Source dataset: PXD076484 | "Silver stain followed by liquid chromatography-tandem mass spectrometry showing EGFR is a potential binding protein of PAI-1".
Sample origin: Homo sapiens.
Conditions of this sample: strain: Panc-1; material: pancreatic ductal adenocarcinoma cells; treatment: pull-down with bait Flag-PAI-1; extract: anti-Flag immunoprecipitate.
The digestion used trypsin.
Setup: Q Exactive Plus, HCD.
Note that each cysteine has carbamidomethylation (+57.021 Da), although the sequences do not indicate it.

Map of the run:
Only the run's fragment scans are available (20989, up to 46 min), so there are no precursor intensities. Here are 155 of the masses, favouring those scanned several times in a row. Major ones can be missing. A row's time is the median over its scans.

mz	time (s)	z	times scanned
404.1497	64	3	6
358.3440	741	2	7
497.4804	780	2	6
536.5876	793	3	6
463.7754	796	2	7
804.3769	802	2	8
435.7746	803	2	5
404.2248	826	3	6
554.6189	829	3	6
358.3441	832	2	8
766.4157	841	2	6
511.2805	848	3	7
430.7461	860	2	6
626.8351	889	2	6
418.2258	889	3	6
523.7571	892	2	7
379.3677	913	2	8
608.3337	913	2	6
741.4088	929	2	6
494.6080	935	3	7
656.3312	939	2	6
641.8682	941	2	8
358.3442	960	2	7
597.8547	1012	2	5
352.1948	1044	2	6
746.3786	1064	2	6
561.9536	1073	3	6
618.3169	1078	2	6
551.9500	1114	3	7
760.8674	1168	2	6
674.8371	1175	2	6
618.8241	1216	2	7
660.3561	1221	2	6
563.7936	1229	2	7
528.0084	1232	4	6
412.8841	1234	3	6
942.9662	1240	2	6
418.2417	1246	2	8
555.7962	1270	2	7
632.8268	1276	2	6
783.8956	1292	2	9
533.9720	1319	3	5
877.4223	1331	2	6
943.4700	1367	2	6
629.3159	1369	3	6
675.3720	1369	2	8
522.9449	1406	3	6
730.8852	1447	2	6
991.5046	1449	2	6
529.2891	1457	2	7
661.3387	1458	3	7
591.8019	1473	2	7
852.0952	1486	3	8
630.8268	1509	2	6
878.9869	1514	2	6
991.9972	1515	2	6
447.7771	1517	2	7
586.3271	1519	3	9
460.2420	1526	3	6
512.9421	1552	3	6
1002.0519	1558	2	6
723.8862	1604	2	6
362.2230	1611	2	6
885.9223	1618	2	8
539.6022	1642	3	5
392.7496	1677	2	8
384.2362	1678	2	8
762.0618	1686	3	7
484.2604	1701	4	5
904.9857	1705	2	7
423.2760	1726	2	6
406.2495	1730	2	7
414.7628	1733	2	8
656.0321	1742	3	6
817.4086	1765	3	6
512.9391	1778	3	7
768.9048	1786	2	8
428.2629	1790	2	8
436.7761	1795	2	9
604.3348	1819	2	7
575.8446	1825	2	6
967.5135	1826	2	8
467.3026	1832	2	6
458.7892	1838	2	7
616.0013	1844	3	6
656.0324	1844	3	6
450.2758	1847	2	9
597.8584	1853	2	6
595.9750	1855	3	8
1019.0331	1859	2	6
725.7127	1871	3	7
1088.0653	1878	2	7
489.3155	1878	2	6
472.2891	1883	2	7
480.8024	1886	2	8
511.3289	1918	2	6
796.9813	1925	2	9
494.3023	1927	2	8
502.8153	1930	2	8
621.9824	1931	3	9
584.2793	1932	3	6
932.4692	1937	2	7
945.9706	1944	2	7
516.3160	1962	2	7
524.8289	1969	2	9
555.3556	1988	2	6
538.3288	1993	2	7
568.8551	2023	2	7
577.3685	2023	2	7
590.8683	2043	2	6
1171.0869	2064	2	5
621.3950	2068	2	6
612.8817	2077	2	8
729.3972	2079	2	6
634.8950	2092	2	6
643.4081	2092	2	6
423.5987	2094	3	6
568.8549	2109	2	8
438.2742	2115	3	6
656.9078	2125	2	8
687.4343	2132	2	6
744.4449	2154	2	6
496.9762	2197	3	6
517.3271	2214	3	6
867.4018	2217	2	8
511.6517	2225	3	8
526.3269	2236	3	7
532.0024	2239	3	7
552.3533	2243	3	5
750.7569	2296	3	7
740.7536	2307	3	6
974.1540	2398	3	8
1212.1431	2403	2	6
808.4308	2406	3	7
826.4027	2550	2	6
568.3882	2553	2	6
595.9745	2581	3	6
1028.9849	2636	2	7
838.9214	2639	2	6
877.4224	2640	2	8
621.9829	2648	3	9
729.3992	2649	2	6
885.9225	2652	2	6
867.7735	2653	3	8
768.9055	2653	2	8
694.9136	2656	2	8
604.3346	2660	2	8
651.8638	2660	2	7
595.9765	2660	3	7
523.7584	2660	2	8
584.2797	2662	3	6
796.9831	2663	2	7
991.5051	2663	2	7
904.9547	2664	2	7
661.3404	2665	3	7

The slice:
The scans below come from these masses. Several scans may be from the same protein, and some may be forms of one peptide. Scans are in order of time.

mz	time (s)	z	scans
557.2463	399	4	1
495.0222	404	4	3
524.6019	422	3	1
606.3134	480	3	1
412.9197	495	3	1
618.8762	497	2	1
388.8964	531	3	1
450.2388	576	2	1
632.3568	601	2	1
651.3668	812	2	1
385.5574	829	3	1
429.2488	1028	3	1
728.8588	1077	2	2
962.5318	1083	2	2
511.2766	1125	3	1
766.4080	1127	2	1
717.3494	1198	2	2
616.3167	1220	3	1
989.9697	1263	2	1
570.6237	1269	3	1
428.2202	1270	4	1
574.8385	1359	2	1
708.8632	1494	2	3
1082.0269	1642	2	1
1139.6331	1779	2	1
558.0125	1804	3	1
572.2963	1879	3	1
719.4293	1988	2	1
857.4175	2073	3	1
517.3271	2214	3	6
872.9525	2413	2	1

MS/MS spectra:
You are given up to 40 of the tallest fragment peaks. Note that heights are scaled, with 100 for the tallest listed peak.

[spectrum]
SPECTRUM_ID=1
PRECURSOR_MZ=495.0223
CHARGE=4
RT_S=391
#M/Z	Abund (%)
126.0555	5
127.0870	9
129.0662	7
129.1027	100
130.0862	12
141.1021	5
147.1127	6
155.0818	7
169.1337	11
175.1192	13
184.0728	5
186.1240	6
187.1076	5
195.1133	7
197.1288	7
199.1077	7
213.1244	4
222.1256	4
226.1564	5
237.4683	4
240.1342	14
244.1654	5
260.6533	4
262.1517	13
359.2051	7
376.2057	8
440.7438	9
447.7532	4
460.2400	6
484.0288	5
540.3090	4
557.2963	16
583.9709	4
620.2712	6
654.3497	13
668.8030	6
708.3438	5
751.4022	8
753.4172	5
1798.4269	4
Fragment annotation:
147.11  y(1)
460.24  y(4)
557.30  y(5)
654.35  y(6)
751.40  y(7)
376.21  y(7)(2+)
753.42  y(14)(2+)
129.10  y(1)-18
130.09  y(1)-17
240.13  b(2)-18
Best hit: KEVDSKPVSQKPPPPSEK
Confidence: 0.90
From: BAG family molecular chaperone regulator 3 (BAG3, O95817)

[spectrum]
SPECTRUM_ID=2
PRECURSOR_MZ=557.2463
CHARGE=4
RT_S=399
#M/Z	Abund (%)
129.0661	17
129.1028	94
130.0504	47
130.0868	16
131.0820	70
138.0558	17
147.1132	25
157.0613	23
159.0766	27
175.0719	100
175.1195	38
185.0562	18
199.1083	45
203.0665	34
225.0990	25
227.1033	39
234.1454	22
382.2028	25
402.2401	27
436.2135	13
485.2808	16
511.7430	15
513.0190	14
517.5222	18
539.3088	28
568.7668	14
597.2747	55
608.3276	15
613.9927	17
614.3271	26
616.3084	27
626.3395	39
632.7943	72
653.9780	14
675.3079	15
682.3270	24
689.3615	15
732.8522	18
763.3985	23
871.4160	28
Fragment annotation:
175.12  y(1)
539.31  y(4)
626.34  y(5)
763.40  y(6)
382.20  y(6)(2+)
511.74  y(9)(2+)
568.77  y(11)(2+)
597.27  y(12)(2+)
632.79  y(13)(2+)
682.33  y(14)(2+)
732.85  y(15)(2+)
675.31  y(20)(3+)
203.07  b(2)
608.33  y(5)-18
185.06  b(2)-18
175.07  a(2)
129.07  internal AG
225.10  internal SH
Best hit: DSSTM[+15.9949]SHTVAGGGSGDHSHQVR
Confidence: 0.99
From: Protein kinase C iota type (PRKCI, P41743)

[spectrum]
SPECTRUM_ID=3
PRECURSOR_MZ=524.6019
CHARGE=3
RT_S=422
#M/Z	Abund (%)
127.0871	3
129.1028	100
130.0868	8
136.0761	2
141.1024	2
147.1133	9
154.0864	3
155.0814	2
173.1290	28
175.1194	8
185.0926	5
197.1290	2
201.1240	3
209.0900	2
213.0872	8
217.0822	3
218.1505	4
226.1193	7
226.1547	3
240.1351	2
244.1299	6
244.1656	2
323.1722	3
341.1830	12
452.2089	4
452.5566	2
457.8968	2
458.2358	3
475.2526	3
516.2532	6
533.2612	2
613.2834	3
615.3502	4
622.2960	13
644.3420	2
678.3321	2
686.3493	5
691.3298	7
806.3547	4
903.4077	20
Fragment annotation:
147.11  y(1)
218.15  y(2)
475.25  y(4)
691.33  y(6)
806.35  y(7)
903.41  y(8)
452.21  y(8)(2+)
516.25  y(9)(2+)
622.30  y(11)(2+)
686.35  y(12)(2+)
457.90  y(12)(3+)
201.12  b(2)
129.10  y(1)-18
130.09  y(1)-17
173.13  a(2)
341.18  internal KPD
458.24  y(12)(3+) iso1
Best hit: SLKPDKPDSEEQAK
Confidence: 0.99
From: Alpha-catulin (CTNNAL1, Q9UBT7)

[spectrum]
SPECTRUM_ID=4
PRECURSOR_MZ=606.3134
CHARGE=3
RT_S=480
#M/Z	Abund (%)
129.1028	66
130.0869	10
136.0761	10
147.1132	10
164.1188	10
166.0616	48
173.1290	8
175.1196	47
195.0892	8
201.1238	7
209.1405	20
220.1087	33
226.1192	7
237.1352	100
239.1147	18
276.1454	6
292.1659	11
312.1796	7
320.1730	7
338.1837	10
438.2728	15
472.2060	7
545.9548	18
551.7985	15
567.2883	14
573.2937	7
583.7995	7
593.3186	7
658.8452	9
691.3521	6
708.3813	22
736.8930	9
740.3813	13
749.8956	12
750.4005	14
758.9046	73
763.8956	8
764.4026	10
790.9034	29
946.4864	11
Fragment annotation:
175.12  y(1)
312.18  y(2)
583.80  y(9)(2+)
740.38  y(12)(2+)
790.90  y(13)(2+)
573.29  y(14)(3+)
237.14  b(2)
338.18  b(3)
593.32  y(5)-64
946.49  y(8)-64
551.80  y(9)-64(2+)
708.38  y(12)-64(2+)
758.90  y(13)-64(2+)
320.17  b(3)-18
209.14  a(2)
Best hit: VHTVVDRPQQPM[+15.9949]THR
Confidence: 0.90
From: BAG family molecular chaperone regulator 3 (BAG3, O95817)

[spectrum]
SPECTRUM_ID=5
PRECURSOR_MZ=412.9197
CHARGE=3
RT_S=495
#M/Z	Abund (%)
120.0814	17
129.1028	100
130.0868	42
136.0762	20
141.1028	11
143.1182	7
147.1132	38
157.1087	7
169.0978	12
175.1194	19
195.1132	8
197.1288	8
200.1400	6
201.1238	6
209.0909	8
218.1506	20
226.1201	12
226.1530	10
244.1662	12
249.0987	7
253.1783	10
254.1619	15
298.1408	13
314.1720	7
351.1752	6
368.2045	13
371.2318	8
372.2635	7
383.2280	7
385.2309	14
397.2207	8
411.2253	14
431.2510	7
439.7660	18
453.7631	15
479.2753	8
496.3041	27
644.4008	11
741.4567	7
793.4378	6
Fragment annotation:
147.11  y(1)
218.15  y(2)
644.40  y(6)
741.46  y(7)
371.23  y(7)(2+)
254.16  b(2)
368.20  b(3)
496.30  b(4)
793.44  b(7)
397.22  b(7)(2+)
453.76  b(8)(2+)
129.10  y(1)-18
130.09  y(1)-17
200.14  y(2)-18
201.12  y(2)-17
351.18  b(3)-17
479.28  b(4)-17
298.14  internal PAE
314.17  internal AEL
411.23  internal PAEL
Best hit: RPNKPAELIAK
Confidence: 0.99
From: Cullin-4B (CUL4B, Q13620) (or a close relative)

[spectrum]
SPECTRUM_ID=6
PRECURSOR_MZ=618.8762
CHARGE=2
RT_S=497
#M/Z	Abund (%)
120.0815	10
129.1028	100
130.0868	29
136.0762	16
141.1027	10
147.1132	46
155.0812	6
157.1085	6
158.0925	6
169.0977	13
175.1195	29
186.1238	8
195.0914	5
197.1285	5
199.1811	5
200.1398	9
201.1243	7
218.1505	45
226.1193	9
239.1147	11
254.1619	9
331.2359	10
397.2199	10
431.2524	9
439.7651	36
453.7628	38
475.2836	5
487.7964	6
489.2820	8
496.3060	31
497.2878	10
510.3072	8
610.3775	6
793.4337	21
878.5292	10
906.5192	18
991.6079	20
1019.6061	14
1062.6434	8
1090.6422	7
The same neutral mass as scan 5, at another charge and at about the same time. Recurring here: scan 5's b(2), b(4), b(7), b(7)(2+), b(8)(2+), y(1) and y(2).
Fragment annotation:
147.11  y(1)
218.15  y(2)
331.24  y(3)
254.16  b(2)
496.31  b(4)
793.43  b(7)
397.22  b(7)(2+)
906.52  b(8)
453.76  b(8)(2+)
1019.61  b(9)
510.31  b(9)(2+)
1090.64  b(10)
129.10  y(1)-18
130.09  y(1)-17
200.14  y(2)-18
201.12  y(2)-17
1062.64  y(10)-18
878.53  a(8)
991.61  a(9)
141.10  internal PA-28
169.10  internal PA
Best hit: RPNKPAELIAK
Confidence: 0.99
From: Cullin-4B (CUL4B, Q13620) (or a close relative)

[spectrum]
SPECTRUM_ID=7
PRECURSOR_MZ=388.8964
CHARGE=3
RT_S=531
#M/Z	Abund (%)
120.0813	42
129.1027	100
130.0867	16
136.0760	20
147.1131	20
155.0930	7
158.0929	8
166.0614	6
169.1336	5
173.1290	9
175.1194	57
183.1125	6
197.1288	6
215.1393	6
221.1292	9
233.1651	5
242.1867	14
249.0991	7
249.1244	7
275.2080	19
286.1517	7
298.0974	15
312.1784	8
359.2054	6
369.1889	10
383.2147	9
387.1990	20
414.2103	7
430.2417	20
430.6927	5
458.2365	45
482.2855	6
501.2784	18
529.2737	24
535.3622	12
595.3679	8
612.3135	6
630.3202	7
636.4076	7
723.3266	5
Fragment annotation:
147.11  y(1)
275.21  y(2)
535.36  y(4)
636.41  y(5)
286.15  b(2)
387.20  b(3)
458.24  b(4)
529.27  b(5)
630.32  b(6)
129.10  y(1)-18
130.09  y(1)-17
369.19  b(3)-18
612.31  b(6)-18
501.28  b(9)-17(2+)
359.21  a(3)
430.24  a(4)
221.13  internal TF-28
242.19  internal LK
249.12  internal TF
120.08  immonium F
Best hit: RETAATFLKK
Confidence: 0.99
From: Nuclear protein localization protein 4 homolog (NPLOC4, Q8TAT6)

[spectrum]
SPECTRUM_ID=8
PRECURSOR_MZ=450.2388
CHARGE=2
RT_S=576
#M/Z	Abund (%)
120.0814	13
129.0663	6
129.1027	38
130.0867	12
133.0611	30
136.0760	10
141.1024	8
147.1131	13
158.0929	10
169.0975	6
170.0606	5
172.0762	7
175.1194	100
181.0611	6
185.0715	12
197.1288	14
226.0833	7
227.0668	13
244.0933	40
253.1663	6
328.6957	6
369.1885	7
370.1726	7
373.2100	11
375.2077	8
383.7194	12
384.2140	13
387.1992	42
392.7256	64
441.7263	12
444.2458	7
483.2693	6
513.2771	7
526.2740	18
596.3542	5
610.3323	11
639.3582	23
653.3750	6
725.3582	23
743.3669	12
Fragment annotation:
175.12  y(1)
387.20  y(3)
328.70  y(5)(2+)
244.09  b(2)
513.28  b(4)
610.33  b(5)
725.36  b(6)
158.09  y(1)-17
369.19  y(3)-18
370.17  y(3)-17
526.27  y(4)-17
639.36  y(5)-17
226.08  b(2)-18
227.07  b(2)-17
441.73  precursor-17(2+)
Best hit: QDIRPDR
Confidence: 0.70
Next best: QDIRDPR [0.05]
The peaks leave doubt about the order of one residue pair.

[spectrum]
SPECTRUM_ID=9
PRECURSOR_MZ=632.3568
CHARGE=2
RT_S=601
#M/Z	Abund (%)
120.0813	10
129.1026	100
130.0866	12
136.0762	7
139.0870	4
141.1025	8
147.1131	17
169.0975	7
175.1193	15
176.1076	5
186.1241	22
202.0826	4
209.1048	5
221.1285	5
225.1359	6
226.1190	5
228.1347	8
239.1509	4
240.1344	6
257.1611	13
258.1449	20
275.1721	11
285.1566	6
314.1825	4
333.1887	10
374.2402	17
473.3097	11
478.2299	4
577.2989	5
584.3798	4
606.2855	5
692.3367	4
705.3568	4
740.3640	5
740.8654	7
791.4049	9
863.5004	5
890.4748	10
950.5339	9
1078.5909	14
Fragment annotation:
147.11  y(1)
275.17  y(2)
374.24  y(3)
473.31  y(4)
863.50  y(8)
950.53  y(9)
1078.59  y(11)
186.12  b(2)
314.18  b(4)
692.34  b(8)
791.40  b(9)
890.47  b(10)
129.10  y(1)-18
130.09  y(1)-17
257.16  y(2)-18
258.14  y(2)-17
169.10  b(2)-17
225.14  b(3)-18
226.12  b(3)-17
228.13  internal VQ
120.08  immonium F
Best hit: GKGASGSFVVVQK
Confidence: 0.99
From: Heterochromatin protein 1-binding protein 3 (HP1BP3, Q5SSJ5)

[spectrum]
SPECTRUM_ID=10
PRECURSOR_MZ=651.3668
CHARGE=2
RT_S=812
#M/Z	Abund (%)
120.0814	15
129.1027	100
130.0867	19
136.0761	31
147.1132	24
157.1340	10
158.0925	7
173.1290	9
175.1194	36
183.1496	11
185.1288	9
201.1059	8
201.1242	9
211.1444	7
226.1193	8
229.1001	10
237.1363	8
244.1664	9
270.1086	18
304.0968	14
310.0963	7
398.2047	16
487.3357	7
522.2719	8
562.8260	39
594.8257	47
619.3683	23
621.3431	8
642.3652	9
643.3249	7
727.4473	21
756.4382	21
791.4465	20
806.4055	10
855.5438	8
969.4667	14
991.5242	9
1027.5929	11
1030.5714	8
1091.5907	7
Fragment annotation:
175.12  y(1)
522.27  y(4)
621.34  y(5)
791.45  y(7)
1091.59  y(10)
594.83  y(11)(2+)
211.14  b(2)
158.09  y(1)-17
727.45  y(7)-64
855.54  y(8)-64
1027.59  y(10)-64
562.83  y(11)-64(2+)
183.15  a(2)
619.37  precursor-64(2+)
642.37  precursor-18(2+)
270.11  internal PGD
398.20  internal PGDK
Best hit: LPGDKGLVLM[+15.9949]SR
Confidence: 0.99
From: Calnexin (CANX, P27824)

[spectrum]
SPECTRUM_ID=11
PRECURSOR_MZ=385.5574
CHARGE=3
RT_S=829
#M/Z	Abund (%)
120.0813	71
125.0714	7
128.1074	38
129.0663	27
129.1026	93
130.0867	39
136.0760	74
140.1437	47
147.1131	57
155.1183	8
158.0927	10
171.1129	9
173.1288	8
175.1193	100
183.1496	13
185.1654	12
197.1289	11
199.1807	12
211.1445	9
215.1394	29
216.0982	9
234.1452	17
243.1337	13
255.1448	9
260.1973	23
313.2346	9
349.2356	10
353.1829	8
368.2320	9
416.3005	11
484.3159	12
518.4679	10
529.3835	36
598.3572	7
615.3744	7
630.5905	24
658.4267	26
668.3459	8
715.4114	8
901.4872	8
Fragment annotation:
147.11  y(1)
260.20  y(2)
668.35  b(5)
129.10  y(1)-18
130.09  y(1)-17
Best hit: [-17.0265]-QKELWNLLK
Confidence: 0.60
Next best: YKQFSQILK [0.10]
Another sequence also explains some of the peaks.
From: Inhibitor of nuclear factor kappa-B kinase subunit beta (IKBKB, O14920), if the peptide is right

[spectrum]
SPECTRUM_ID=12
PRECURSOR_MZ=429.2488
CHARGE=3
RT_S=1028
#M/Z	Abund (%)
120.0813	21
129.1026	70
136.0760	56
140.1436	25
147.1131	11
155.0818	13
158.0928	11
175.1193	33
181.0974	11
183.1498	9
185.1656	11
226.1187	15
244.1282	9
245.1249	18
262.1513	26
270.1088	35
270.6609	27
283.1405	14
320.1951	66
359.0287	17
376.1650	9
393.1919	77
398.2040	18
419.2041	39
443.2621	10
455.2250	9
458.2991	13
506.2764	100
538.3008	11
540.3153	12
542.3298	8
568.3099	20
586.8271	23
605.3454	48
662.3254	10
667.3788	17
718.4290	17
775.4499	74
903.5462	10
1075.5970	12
Relative to scan 10, the neutral mass is about 15.99 Da lighter. The peaks in common include that scan's y(1). Shifted by that mass, divided by the ion's charge: that scan's y(4) to 506.28, y(5) to 605.35, y(7) to 775.45, y(10) to 1075.60, y(11)(2+) to 586.83.
Fragment annotation:
175.12  y(1)
262.15  y(2)
393.19  y(3)
506.28  y(4)
605.35  y(5)
718.43  y(6)
775.45  y(7)
903.55  y(8)
1075.60  y(10)
538.30  y(10)(2+)
586.83  y(11)(2+)
568.31  b(6)
158.09  y(1)-17
245.12  y(2)-17
376.17  y(3)-17
183.15  a(2)
540.32  a(6)
155.08  internal PG
244.13  internal DK
270.11  internal PGD
398.20  internal PGDK
455.23  internal PGDKG
Best hit: LPGDKGLVLMSR
Confidence: 0.99
From: Calnexin (CANX, P27824)

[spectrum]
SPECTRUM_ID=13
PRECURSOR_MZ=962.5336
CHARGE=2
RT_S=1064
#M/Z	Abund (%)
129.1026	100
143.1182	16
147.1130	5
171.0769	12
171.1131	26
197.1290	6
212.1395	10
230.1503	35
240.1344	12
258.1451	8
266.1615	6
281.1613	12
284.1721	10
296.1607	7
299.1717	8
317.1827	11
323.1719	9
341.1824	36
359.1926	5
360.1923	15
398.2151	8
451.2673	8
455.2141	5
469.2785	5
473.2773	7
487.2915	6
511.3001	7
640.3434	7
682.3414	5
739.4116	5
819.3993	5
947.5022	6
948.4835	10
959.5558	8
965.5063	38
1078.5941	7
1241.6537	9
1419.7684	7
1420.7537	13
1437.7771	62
Fragment annotation:
147.11  y(1)
284.17  y(2)
398.22  y(3)
511.30  y(4)
640.34  y(5)
739.41  y(6)
965.51  y(8)
1078.59  y(9)
1241.65  y(10)
1437.78  y(12)
171.11  b(2)
258.15  b(3)
359.19  b(4)
487.29  b(5)
959.56  b(9)
129.10  y(1)-18
266.16  y(2)-18
947.50  y(8)-18
948.48  y(8)-17
1419.77  y(12)-18
1420.75  y(12)-17
240.13  b(3)-18
341.18  b(4)-18
469.28  b(5)-18
143.12  a(2)
230.15  a(3)
197.13  internal PV
299.17  internal STK-18
317.18  internal STK
360.19  internal PVY
455.21  internal PEVE
473.28  internal PVYI
682.34  internal PEVELN
Best hit: GISTKPVYIPEVELNHK
Confidence: 0.99
From: E3 ubiquitin/ISG15 ligase TRIM25 (TRIM25, Q14258)

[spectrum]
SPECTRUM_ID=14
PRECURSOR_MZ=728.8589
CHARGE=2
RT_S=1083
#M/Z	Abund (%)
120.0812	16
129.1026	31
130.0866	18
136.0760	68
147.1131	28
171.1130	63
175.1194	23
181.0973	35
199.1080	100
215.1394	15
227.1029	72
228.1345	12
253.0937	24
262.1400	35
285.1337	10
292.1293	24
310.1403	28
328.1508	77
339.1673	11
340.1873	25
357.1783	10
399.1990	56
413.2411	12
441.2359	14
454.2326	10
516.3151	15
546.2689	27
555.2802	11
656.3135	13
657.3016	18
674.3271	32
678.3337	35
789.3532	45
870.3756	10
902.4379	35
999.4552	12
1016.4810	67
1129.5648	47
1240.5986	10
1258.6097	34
Fragment annotation:
147.11  y(1)
262.14  y(2)
399.20  y(3)
546.27  y(4)
674.33  y(5)
789.35  y(6)
902.44  y(7)
1016.48  y(8)
1129.56  y(9)
1258.61  y(10)
678.33  y(11)(2+)
199.11  b(2)
328.15  b(3)
441.24  b(4)
555.28  b(5)
129.10  y(1)-18
130.09  y(1)-17
656.31  y(5)-18
657.30  y(5)-17
999.46  y(8)-17
1240.60  y(10)-18
181.10  b(2)-18
310.14  b(3)-18
171.11  a(2)
413.24  a(4)
227.10  internal PE
228.13  internal LN
253.09  internal HD
285.13  internal FH
339.17  internal ELN-18
340.19  internal PEL
357.18  internal ELN
454.23  internal PELN
120.08  immonium F
Best hit: TPELNLDQFHDK
Confidence: 0.99
From: Calnexin (CANX, P27824)

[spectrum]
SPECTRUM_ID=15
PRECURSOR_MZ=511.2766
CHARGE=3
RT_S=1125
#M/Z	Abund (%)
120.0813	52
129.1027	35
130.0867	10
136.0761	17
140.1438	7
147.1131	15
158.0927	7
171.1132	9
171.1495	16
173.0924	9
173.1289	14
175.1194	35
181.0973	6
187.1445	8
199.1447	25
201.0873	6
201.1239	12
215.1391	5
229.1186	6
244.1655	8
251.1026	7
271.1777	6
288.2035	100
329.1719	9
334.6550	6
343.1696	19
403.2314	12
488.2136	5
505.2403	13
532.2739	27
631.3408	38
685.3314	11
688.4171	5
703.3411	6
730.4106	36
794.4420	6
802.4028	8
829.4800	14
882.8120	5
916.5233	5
Fragment annotation:
175.12  y(1)
288.20  y(2)
403.23  y(3)
532.27  y(4)
631.34  y(5)
730.41  y(6)
829.48  y(7)
505.24  b(4)
703.34  b(6)
802.40  b(7)
158.09  y(1)-17
271.18  y(2)-17
488.21  b(4)-17
685.33  b(6)-18
343.17  b(6)-18(2+)
171.15  internal VV-28
173.13  internal TV-28
199.14  internal VV
201.12  internal TV
229.12  internal VE
120.08  immonium F
Best hit: FKDNPTVVVEDLR
Confidence: 0.98
From: Arf-GAP with coiled-coil, ANK repeat and PH domain-containing protein 2 (ACAP2, Q15057)

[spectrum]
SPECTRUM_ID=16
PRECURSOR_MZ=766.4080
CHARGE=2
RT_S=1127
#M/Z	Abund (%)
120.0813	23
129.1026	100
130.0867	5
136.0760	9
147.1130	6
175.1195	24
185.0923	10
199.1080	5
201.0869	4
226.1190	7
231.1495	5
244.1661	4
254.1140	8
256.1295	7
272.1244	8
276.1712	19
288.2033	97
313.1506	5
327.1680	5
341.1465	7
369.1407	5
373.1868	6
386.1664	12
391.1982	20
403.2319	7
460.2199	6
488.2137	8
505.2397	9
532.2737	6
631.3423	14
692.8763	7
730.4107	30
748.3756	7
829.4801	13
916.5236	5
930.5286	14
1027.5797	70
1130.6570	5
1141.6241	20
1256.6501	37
Same neutral mass as scan 15, in a different charge state and at about the same time. Shared peaks include scan 15's b(4), y(1), y(2), y(3), y(4), y(5), y(6) and y(7).
Fragment annotation:
175.12  y(1)
288.20  y(2)
403.23  y(3)
532.27  y(4)
631.34  y(5)
730.41  y(6)
829.48  y(7)
930.53  y(8)
1027.58  y(9)
1141.62  y(10)
1256.65  y(11)
692.88  y(12)(2+)
276.17  b(2)
391.20  b(3)
505.24  b(4)
373.19  b(3)-18
488.21  b(4)-17
199.11  internal PT
313.15  internal NPT
120.08  immonium F
Best hit: FKDNPTVVVEDLR
Confidence: 0.99
From: Arf-GAP with coiled-coil, ANK repeat and PH domain-containing protein 2 (ACAP2, Q15057)

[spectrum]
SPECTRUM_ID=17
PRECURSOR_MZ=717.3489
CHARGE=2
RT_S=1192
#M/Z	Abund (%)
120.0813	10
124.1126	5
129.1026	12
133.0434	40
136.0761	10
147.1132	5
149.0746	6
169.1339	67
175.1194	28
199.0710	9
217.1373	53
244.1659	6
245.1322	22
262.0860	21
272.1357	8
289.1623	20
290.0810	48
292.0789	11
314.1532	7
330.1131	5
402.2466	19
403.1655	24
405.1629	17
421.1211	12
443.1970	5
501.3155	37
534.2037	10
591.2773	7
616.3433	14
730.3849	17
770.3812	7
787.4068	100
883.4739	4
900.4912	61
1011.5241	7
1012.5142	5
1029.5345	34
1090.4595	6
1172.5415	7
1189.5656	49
Fragment annotation:
175.12  y(1)
289.16  y(2)
402.25  y(3)
501.32  y(4)
616.34  y(5)
730.38  y(6)
787.41  y(7)
900.49  y(8)
1029.53  y(9)
1189.57  y(10)
245.13  b(2)
405.16  b(3)
534.20  b(4)
272.14  y(2)-17
770.38  y(7)-17
1011.52  y(9)-18
1012.51  y(9)-17
1172.54  y(10)-17
217.14  a(2)
262.09  internal CE-28
290.08  internal CE
292.08  internal MC
403.17  internal CEL
421.12  internal MCE
133.04  immonium C(cam)
Best hit: LMCELGNDVINR
Confidence: 0.99
From: Arf-GAP with coiled-coil, ANK repeat and PH domain-containing protein 2 (ACAP2, Q15057)

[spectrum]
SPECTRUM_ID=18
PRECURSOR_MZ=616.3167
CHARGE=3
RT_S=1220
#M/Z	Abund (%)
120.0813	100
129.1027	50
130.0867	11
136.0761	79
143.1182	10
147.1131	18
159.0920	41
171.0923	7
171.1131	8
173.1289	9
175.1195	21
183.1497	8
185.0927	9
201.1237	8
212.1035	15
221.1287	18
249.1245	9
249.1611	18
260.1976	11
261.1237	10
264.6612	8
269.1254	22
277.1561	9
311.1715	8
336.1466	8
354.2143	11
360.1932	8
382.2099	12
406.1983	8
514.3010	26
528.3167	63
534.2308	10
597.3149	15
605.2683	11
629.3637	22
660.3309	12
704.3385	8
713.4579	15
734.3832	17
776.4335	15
Fragment annotation:
147.11  y(1)
260.20  y(2)
528.32  y(5)
264.66  y(5)(2+)
629.36  y(6)
776.43  y(7)
660.33  b(7)
129.10  y(1)-18
130.09  y(1)-17
221.13  internal TF-28
249.12  internal TF
269.13  internal PGN
382.21  internal PGNL
120.08  immonium F
136.08  immonium Y
Best hit: STNKGTAYTFFTPGNLK
Confidence: 0.90
From: Probable ATP-dependent RNA helicase DDX17 (DDX17, Q92841)

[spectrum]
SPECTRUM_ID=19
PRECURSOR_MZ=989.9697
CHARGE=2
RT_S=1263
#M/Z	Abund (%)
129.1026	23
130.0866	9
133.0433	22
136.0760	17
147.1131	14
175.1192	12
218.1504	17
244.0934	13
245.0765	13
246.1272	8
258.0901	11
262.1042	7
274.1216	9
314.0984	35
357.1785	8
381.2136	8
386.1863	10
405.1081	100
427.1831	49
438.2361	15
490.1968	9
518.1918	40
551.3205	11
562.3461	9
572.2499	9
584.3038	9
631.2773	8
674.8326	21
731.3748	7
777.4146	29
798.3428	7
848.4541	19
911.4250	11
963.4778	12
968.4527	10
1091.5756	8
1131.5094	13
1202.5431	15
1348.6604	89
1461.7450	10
Fragment annotation:
147.11  y(1)
218.15  y(2)
381.21  y(3)
438.24  y(4)
551.32  y(5)
777.41  y(7)
848.45  y(8)
963.48  y(9)
1091.58  y(10)
1348.66  y(12)
674.83  y(12)(2+)
1461.75  y(13)
731.37  y(13)(2+)
245.08  b(2)
405.11  b(3)
518.19  b(4)
631.28  b(5)
129.10  y(1)-18
130.09  y(1)-17
490.20  a(4)
246.13  internal CL-28
258.09  internal PC
274.12  internal CL
386.19  internal PCK
572.25  internal PCKDA
133.04  immonium C(cam)
136.08  immonium Y
Best hit: DECLLPCKDAPELGYAK
Confidence: 0.99
From: Nuclear protein localization protein 4 homolog (NPLOC4, Q8TAT6)

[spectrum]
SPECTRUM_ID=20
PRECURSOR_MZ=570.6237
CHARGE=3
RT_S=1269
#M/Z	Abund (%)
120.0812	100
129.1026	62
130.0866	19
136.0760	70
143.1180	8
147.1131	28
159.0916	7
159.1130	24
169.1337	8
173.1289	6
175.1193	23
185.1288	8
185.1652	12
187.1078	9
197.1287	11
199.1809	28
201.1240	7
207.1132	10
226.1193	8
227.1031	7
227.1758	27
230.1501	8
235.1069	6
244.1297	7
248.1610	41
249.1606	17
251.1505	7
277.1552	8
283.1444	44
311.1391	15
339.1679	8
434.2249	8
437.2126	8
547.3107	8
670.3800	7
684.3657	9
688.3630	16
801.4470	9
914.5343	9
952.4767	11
Fragment annotation:
147.11  y(1)
248.16  y(2)
434.22  y(4)
547.31  y(5)
684.37  y(6)
311.14  b(2)
129.10  y(1)-18
130.09  y(1)-17
230.15  y(2)-18
283.14  a(2)
185.13  internal IA
244.13  internal DK
249.16  internal YI-28
251.15  internal IH
277.16  internal YI
437.21  internal HIAD
120.08  immonium F
136.08  immonium Y
Best hit: FYIDKDMIHIADTK
Confidence: 0.90
From: Eukaryotic translation initiation factor 3 subunit L (EIF3L, Q9Y262)

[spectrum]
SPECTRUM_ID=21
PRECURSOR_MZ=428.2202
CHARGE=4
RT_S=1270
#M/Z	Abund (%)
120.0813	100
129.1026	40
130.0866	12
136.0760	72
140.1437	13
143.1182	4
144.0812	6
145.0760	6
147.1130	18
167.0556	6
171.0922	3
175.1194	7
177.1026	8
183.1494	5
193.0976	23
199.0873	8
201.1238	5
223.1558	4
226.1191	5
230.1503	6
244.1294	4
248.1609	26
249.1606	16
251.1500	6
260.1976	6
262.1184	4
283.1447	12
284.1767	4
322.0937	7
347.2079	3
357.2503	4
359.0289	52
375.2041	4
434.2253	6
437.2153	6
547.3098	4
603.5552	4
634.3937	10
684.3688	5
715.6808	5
The same neutral mass as scan 20, at another charge and at about the same time. Recurring here: that scan's y(1), y(2), y(4), y(5) and y(6).
Fragment annotation:
147.11  y(1)
248.16  y(2)
434.23  y(4)
547.31  y(5)
684.37  y(6)
129.10  y(1)-18
130.09  y(1)-17
230.15  y(2)-18
283.14  a(2)
223.16  internal IH-28
244.13  internal DK
251.15  internal IH
437.22  internal HIAD
120.08  immonium F
136.08  immonium Y
Best hit: FYIDKDMIHIADTK
Confidence: 0.90
From: Eukaryotic translation initiation factor 3 subunit L (EIF3L, Q9Y262)

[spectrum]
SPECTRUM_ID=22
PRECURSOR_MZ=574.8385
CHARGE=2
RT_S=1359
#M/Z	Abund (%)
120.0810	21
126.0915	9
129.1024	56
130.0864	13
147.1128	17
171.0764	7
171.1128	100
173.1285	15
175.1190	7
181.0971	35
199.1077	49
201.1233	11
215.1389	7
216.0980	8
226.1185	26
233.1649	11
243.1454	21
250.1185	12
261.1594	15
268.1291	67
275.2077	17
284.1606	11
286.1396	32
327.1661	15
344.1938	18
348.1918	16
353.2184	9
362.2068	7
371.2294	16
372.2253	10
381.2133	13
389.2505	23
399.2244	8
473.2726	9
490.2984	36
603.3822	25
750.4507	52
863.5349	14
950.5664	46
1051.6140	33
Fragment annotation:
175.12  y(1)
490.30  b(4)
603.38  b(5)
473.27  b(4)-17
Best hit: KVVYLEELR
Confidence: 0.90
From: Unconventional myosin-XV (MYO15A, Q9UKN7)

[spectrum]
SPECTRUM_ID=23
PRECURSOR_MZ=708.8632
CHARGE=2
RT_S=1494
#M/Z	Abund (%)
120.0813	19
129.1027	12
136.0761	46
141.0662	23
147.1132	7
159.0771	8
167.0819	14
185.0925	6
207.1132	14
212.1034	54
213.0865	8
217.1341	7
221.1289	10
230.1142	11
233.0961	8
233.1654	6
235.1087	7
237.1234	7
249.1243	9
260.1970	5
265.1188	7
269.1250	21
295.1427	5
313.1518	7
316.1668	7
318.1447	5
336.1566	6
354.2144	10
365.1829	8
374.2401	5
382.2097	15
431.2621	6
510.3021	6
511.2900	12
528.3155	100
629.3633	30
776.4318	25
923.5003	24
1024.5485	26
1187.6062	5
Against scan 18, this peptide measures about 430.22 Da lighter. Shared peaks include that scan's y(1), y(2), y(5), y(6) and y(7). Moved by the same mass: scan 18's b(7) to 230.11 (b(3) here).
Fragment annotation:
147.11  y(1)
260.20  y(2)
374.24  y(3)
431.26  y(4)
528.32  y(5)
629.36  y(6)
776.43  y(7)
923.50  y(8)
1024.55  y(9)
1187.61  y(10)
159.08  b(2)
230.11  b(3)
129.10  y(1)-18
511.29  y(5)-17
141.07  b(2)-18
212.10  b(3)-18
207.11  internal AY-28
221.13  internal TF-28
235.11  internal AY
237.12  internal YT-28
249.12  internal TF
265.12  internal YT
269.13  internal PGN
295.14  internal FF
318.14  internal TAY-18
336.16  internal TAY
382.21  internal PGNL
120.08  immonium F
136.08  immonium Y
Best hit: GTAYTFFTPGNLK
Confidence: 0.99
From: Probable ATP-dependent RNA helicase DDX17 (DDX17, Q92841)

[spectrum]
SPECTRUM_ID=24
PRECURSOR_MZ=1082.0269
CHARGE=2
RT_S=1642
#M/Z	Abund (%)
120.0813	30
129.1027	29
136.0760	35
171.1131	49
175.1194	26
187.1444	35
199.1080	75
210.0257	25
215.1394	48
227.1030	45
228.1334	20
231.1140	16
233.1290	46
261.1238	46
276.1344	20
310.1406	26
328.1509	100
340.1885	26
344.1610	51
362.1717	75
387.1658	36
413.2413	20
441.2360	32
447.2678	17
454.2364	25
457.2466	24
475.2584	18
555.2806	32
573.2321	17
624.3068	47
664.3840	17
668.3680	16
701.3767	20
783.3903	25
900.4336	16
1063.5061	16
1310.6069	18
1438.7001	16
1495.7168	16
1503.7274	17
Against scan 14, the neutral mass is about 706.34 Da heavier. Recurring here: that scan's b(2), b(3), b(4) and b(5).
Fragment annotation:
624.31  y(5)
199.11  b(2)
328.15  b(3)
441.24  b(4)
555.28  b(5)
668.37  b(6)
783.39  b(7)
1310.61  b(11)
1438.70  b(12)
900.43  b(15)(2+)
310.14  b(3)-18
171.11  a(2)
413.24  a(4)
187.14  internal TI-28
215.14  internal TI
227.10  internal PE
228.13  internal LN
233.13  internal PY-28
261.12  internal PY
276.13  internal QF
340.19  internal PEL
344.16  internal TPY-18
362.17  internal TPY
475.26  internal PYTI
120.08  immonium F
136.08  immonium Y
Best hit: TPELNLDQFHDKTPYTIM
Confidence: 0.99
From: Calnexin (CANX, P27824)

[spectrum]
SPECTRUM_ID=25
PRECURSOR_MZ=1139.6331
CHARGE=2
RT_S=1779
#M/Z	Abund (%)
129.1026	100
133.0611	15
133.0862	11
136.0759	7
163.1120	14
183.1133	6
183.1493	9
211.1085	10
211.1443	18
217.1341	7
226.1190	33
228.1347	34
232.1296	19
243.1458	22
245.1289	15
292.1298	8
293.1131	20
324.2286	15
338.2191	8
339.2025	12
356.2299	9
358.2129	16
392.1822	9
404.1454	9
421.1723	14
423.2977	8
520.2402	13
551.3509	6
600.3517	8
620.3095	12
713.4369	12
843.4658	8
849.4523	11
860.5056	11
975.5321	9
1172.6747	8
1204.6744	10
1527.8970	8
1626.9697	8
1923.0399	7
Fragment annotation:
133.06  y(1)
232.13  y(2)
1923.04  y(16)
228.13  b(2)
356.23  b(3)
600.35  b(5)
713.44  b(6)
860.51  b(7)
975.53  b(8)
1204.67  b(10)
1527.90  b(13)
1626.97  b(14)
211.11  b(2)-17
338.22  b(3)-18
339.20  b(3)-17
324.23  internal PLI
358.21  internal PFL
392.18  internal YEV
421.17  internal QYE
423.30  internal PLIV
520.24  internal VQYE
620.31  internal PFLFD
136.08  immonium Y
Best hit: LNKPFLFDTKPLIVQYEVN
Confidence: 0.99
From: Calnexin (CANX, P27824)

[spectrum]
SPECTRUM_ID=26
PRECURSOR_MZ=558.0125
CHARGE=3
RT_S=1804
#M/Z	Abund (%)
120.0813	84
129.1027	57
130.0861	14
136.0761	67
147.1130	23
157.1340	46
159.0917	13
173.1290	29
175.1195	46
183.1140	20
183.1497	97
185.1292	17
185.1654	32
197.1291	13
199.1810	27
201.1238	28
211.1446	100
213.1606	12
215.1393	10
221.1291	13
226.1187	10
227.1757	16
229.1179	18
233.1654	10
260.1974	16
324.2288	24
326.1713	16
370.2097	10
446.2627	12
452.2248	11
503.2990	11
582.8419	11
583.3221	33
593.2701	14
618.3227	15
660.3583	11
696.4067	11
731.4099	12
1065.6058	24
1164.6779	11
Fragment annotation:
260.20  y(2)
446.26  y(4)
583.32  y(5)
696.41  y(6)
1065.61  y(10)
1164.68  y(11)
582.84  y(11)(2+)
185.13  b(2)
157.13  a(2)
Best hit: ALPLIVGAQLIHADKL
Confidence: 0.90
From: Heterochromatin protein 1-binding protein 3 (HP1BP3, Q5SSJ5)

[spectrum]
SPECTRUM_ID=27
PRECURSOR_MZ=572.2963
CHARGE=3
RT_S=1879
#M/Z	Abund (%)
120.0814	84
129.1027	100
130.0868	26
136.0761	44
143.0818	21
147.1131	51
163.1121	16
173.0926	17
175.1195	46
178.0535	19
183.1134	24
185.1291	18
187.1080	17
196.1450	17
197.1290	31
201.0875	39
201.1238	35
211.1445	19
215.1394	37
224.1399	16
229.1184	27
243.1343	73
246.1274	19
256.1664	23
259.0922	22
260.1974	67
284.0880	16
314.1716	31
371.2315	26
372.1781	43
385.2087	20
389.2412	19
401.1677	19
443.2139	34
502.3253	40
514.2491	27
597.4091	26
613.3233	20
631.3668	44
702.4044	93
Fragment annotation:
147.11  y(1)
260.20  y(2)
389.24  y(3)
502.33  y(4)
631.37  y(5)
702.40  y(6)
143.08  b(2)
256.17  b(3)
385.21  b(4)
514.25  b(5)
613.32  b(6)
129.10  y(1)-18
130.09  y(1)-17
371.23  y(3)-18
314.17  internal ALE
372.18  internal LEE
401.17  internal VEGD
443.21  internal ALEE
Best hit: AALEEVEGDVAELELK
Confidence: 0.99
From: Arf-GAP with coiled-coil, ANK repeat and PH domain-containing protein 2 (ACAP2, Q15057)

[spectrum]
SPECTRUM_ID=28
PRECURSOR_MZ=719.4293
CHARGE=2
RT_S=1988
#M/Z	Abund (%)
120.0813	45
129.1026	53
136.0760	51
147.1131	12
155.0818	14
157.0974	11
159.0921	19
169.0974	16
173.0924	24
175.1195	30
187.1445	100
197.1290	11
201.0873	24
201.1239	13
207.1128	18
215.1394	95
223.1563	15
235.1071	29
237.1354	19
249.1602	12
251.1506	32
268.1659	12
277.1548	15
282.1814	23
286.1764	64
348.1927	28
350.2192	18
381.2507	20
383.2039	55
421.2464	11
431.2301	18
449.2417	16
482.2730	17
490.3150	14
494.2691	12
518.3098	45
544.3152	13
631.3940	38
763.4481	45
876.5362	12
Fragment annotation:
383.20  y(3)
482.27  y(4)
763.45  y(7)
876.54  y(8)
215.14  b(2)
286.18  b(3)
449.24  b(4)
197.13  b(2)-18
268.17  b(3)-18
431.23  b(4)-18
544.32  b(5)-18
187.14  a(2)
421.25  a(4)
169.10  internal PA
207.11  internal AY-28
223.16  internal HI-28
235.11  internal AY
237.14  internal VH
249.16  internal YL-28
251.15  internal HI
277.15  internal YL
282.18  internal LPA
348.19  internal LAY
350.22  internal IVH
381.25  internal PAIV
518.31  internal PAIVH
631.39  internal PAIVHI
136.08  immonium Y
Best hit: TLAYLLPAIVHIN
Confidence: 0.99
From: Probable ATP-dependent RNA helicase DDX17 (DDX17, Q92841)

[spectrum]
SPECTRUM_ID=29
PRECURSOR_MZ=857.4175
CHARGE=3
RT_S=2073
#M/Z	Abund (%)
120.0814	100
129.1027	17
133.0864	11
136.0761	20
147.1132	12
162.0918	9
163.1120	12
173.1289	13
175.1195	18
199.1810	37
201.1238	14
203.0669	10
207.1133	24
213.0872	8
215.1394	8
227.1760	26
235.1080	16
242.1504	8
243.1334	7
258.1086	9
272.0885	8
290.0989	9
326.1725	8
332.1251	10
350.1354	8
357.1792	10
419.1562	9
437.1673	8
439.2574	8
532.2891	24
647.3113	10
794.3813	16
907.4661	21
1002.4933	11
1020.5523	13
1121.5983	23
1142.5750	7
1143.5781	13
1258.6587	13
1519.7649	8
Fragment annotation:
175.12  y(1)
532.29  y(4)
647.31  y(5)
794.38  y(6)
907.47  y(7)
1020.55  y(8)
1121.60  y(9)
1258.66  y(10)
1519.76  y(12)
235.11  b(2)
350.14  b(3)
437.17  b(4)
1002.49  y(16)-17(2+)
332.13  b(3)-18
419.16  b(4)-18
207.11  a(2)
173.13  internal SL-28
199.18  internal IL-28
201.12  internal SL
203.07  internal SD
215.14  internal TI
227.18  internal IL
242.15  internal LQ
258.11  internal QE
272.09  internal SDS-18
290.10  internal SDS
120.08  immonium F
Best hit: FSDSLQEMINFHTILFDQTQR
Confidence: 0.99
From: Arf-GAP with coiled-coil, ANK repeat and PH domain-containing protein 2 (ACAP2, Q15057)

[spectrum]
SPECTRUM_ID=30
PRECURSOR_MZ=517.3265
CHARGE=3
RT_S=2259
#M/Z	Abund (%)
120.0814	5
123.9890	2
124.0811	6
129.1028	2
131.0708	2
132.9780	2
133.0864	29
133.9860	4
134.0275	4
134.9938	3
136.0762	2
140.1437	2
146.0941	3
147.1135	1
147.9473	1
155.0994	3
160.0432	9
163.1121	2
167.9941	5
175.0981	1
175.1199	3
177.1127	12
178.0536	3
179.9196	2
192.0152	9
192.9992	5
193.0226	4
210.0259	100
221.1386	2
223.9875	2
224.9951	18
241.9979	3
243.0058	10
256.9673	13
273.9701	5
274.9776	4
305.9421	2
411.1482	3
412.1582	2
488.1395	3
Fragment annotation: no ion series assigned
Best hit: unknown

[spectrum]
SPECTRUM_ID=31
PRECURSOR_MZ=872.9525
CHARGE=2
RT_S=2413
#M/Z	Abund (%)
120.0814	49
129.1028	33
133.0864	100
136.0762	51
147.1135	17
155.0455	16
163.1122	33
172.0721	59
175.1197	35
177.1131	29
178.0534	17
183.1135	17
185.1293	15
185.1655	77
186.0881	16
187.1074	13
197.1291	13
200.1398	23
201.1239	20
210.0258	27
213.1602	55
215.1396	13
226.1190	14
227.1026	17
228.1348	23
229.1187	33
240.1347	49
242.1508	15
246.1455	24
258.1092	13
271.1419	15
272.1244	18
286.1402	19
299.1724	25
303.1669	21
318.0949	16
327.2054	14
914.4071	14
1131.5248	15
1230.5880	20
Fragment annotation:
246.15  y(2)
303.17  y(3)
213.16  b(2)
1230.59  b(12)
228.13  y(2)-18
229.12  y(2)-17
286.14  y(3)-17
914.41  b(9)-18
185.17  a(2)
271.14  internal VGN
299.17  internal LAN
318.09  internal SDD
327.21  internal NLV
Best hit: LVSDDLDSSLANLVGNL
Confidence: 0.85
From: Phosphatidylinositol-binding clathrin assembly protein (PICALM, Q13492)

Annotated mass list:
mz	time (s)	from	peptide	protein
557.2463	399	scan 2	DSSTM[+15.9949]SHTVAGGGSGDHSHQVR	PRKCI
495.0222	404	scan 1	KEVDSKPVSQKPPPPSEK	BAG3
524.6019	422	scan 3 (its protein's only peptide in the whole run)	SLKPDKPDSEEQAK	CTNNAL1 (rests on one peptide)
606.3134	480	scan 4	VHTVVDRPQQPM[+15.9949]THR	BAG3
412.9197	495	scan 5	RPNKPAELIAK	CUL4B (or a close relative)
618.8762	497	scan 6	RPNKPAELIAK	CUL4B (or a close relative)
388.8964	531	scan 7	RETAATFLKK	NPLOC4
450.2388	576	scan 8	QDIRPDR (uncertain)	-
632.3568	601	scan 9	GKGASGSFVVVQK	HP1BP3
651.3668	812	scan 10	LPGDKGLVLM[+15.9949]SR	CANX
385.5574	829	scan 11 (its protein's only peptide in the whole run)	[-17.0265]-QKELWNLLK (uncertain)	IKBKB, if the peptide is right (rests on one peptide)
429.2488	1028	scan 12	LPGDKGLVLMSR	CANX
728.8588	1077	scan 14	TPELNLDQFHDK	CANX
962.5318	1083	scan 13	GISTKPVYIPEVELNHK	TRIM25
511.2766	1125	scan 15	FKDNPTVVVEDLR	ACAP2
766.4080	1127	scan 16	FKDNPTVVVEDLR	ACAP2
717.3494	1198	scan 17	LMCELGNDVINR	ACAP2
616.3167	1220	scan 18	STNKGTAYTFFTPGNLK	DDX17
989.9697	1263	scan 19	DECLLPCKDAPELGYAK	NPLOC4
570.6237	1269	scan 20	FYIDKDMIHIADTK	EIF3L
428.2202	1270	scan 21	FYIDKDMIHIADTK	EIF3L
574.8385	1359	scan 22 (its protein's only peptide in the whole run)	KVVYLEELR	MYO15A (rests on one peptide)
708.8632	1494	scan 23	GTAYTFFTPGNLK	DDX17
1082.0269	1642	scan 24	TPELNLDQFHDKTPYTIM	CANX
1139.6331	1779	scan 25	LNKPFLFDTKPLIVQYEVN	CANX
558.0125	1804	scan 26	ALPLIVGAQLIHADKL	HP1BP3
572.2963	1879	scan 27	AALEEVEGDVAELELK	ACAP2
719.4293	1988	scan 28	TLAYLLPAIVHIN	DDX17
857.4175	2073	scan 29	FSDSLQEMINFHTILFDQTQR	ACAP2
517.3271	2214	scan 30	likely an ethoxylated polymer, one of a series 44.026 Da apart in neutral mass	-
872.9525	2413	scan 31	LVSDDLDSSLANLVGNL	PICALM

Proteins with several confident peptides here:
- Scans 1 and 4: 2 peptides of BAG family molecular chaperone regulator 3 (BAG3, O95817). These scans cover residues 295-309 and 344-361 of its 575 residues.
- Scans 7 and 19: 2 peptides of Nuclear protein localization protein 4 homolog (NPLOC4, Q8TAT6). These scans cover residues 23-32 and 397-413 of its 608 residues.
- Scans 9 and 26: 2 peptides of Heterochromatin protein 1-binding protein 3 (HP1BP3, Q5SSJ5). These scans cover residues 15-30 and 221-233 of its 553 residues.
- Scans 10, 12, 14, 24 and 25: 4 peptides of Calnexin (CANX, P27824). These scans cover residues 114-125, 135-153 and 171-188 of its 592 residues.
- Scans 15, 16, 17, 27 and 29: 4 peptides of Arf-GAP with coiled-coil, ANK repeat and PH domain-containing protein 2 (ACAP2, Q15057). These scans cover residues 19-34, 83-103, 302-314 and 466-477 of its 778 residues.
- Scans 18, 23 and 28: 3 peptides of Probable ATP-dependent RNA helicase DDX17 (DDX17, Q92841). These scans cover residues 222-234 and 512-528 of its 729 residues.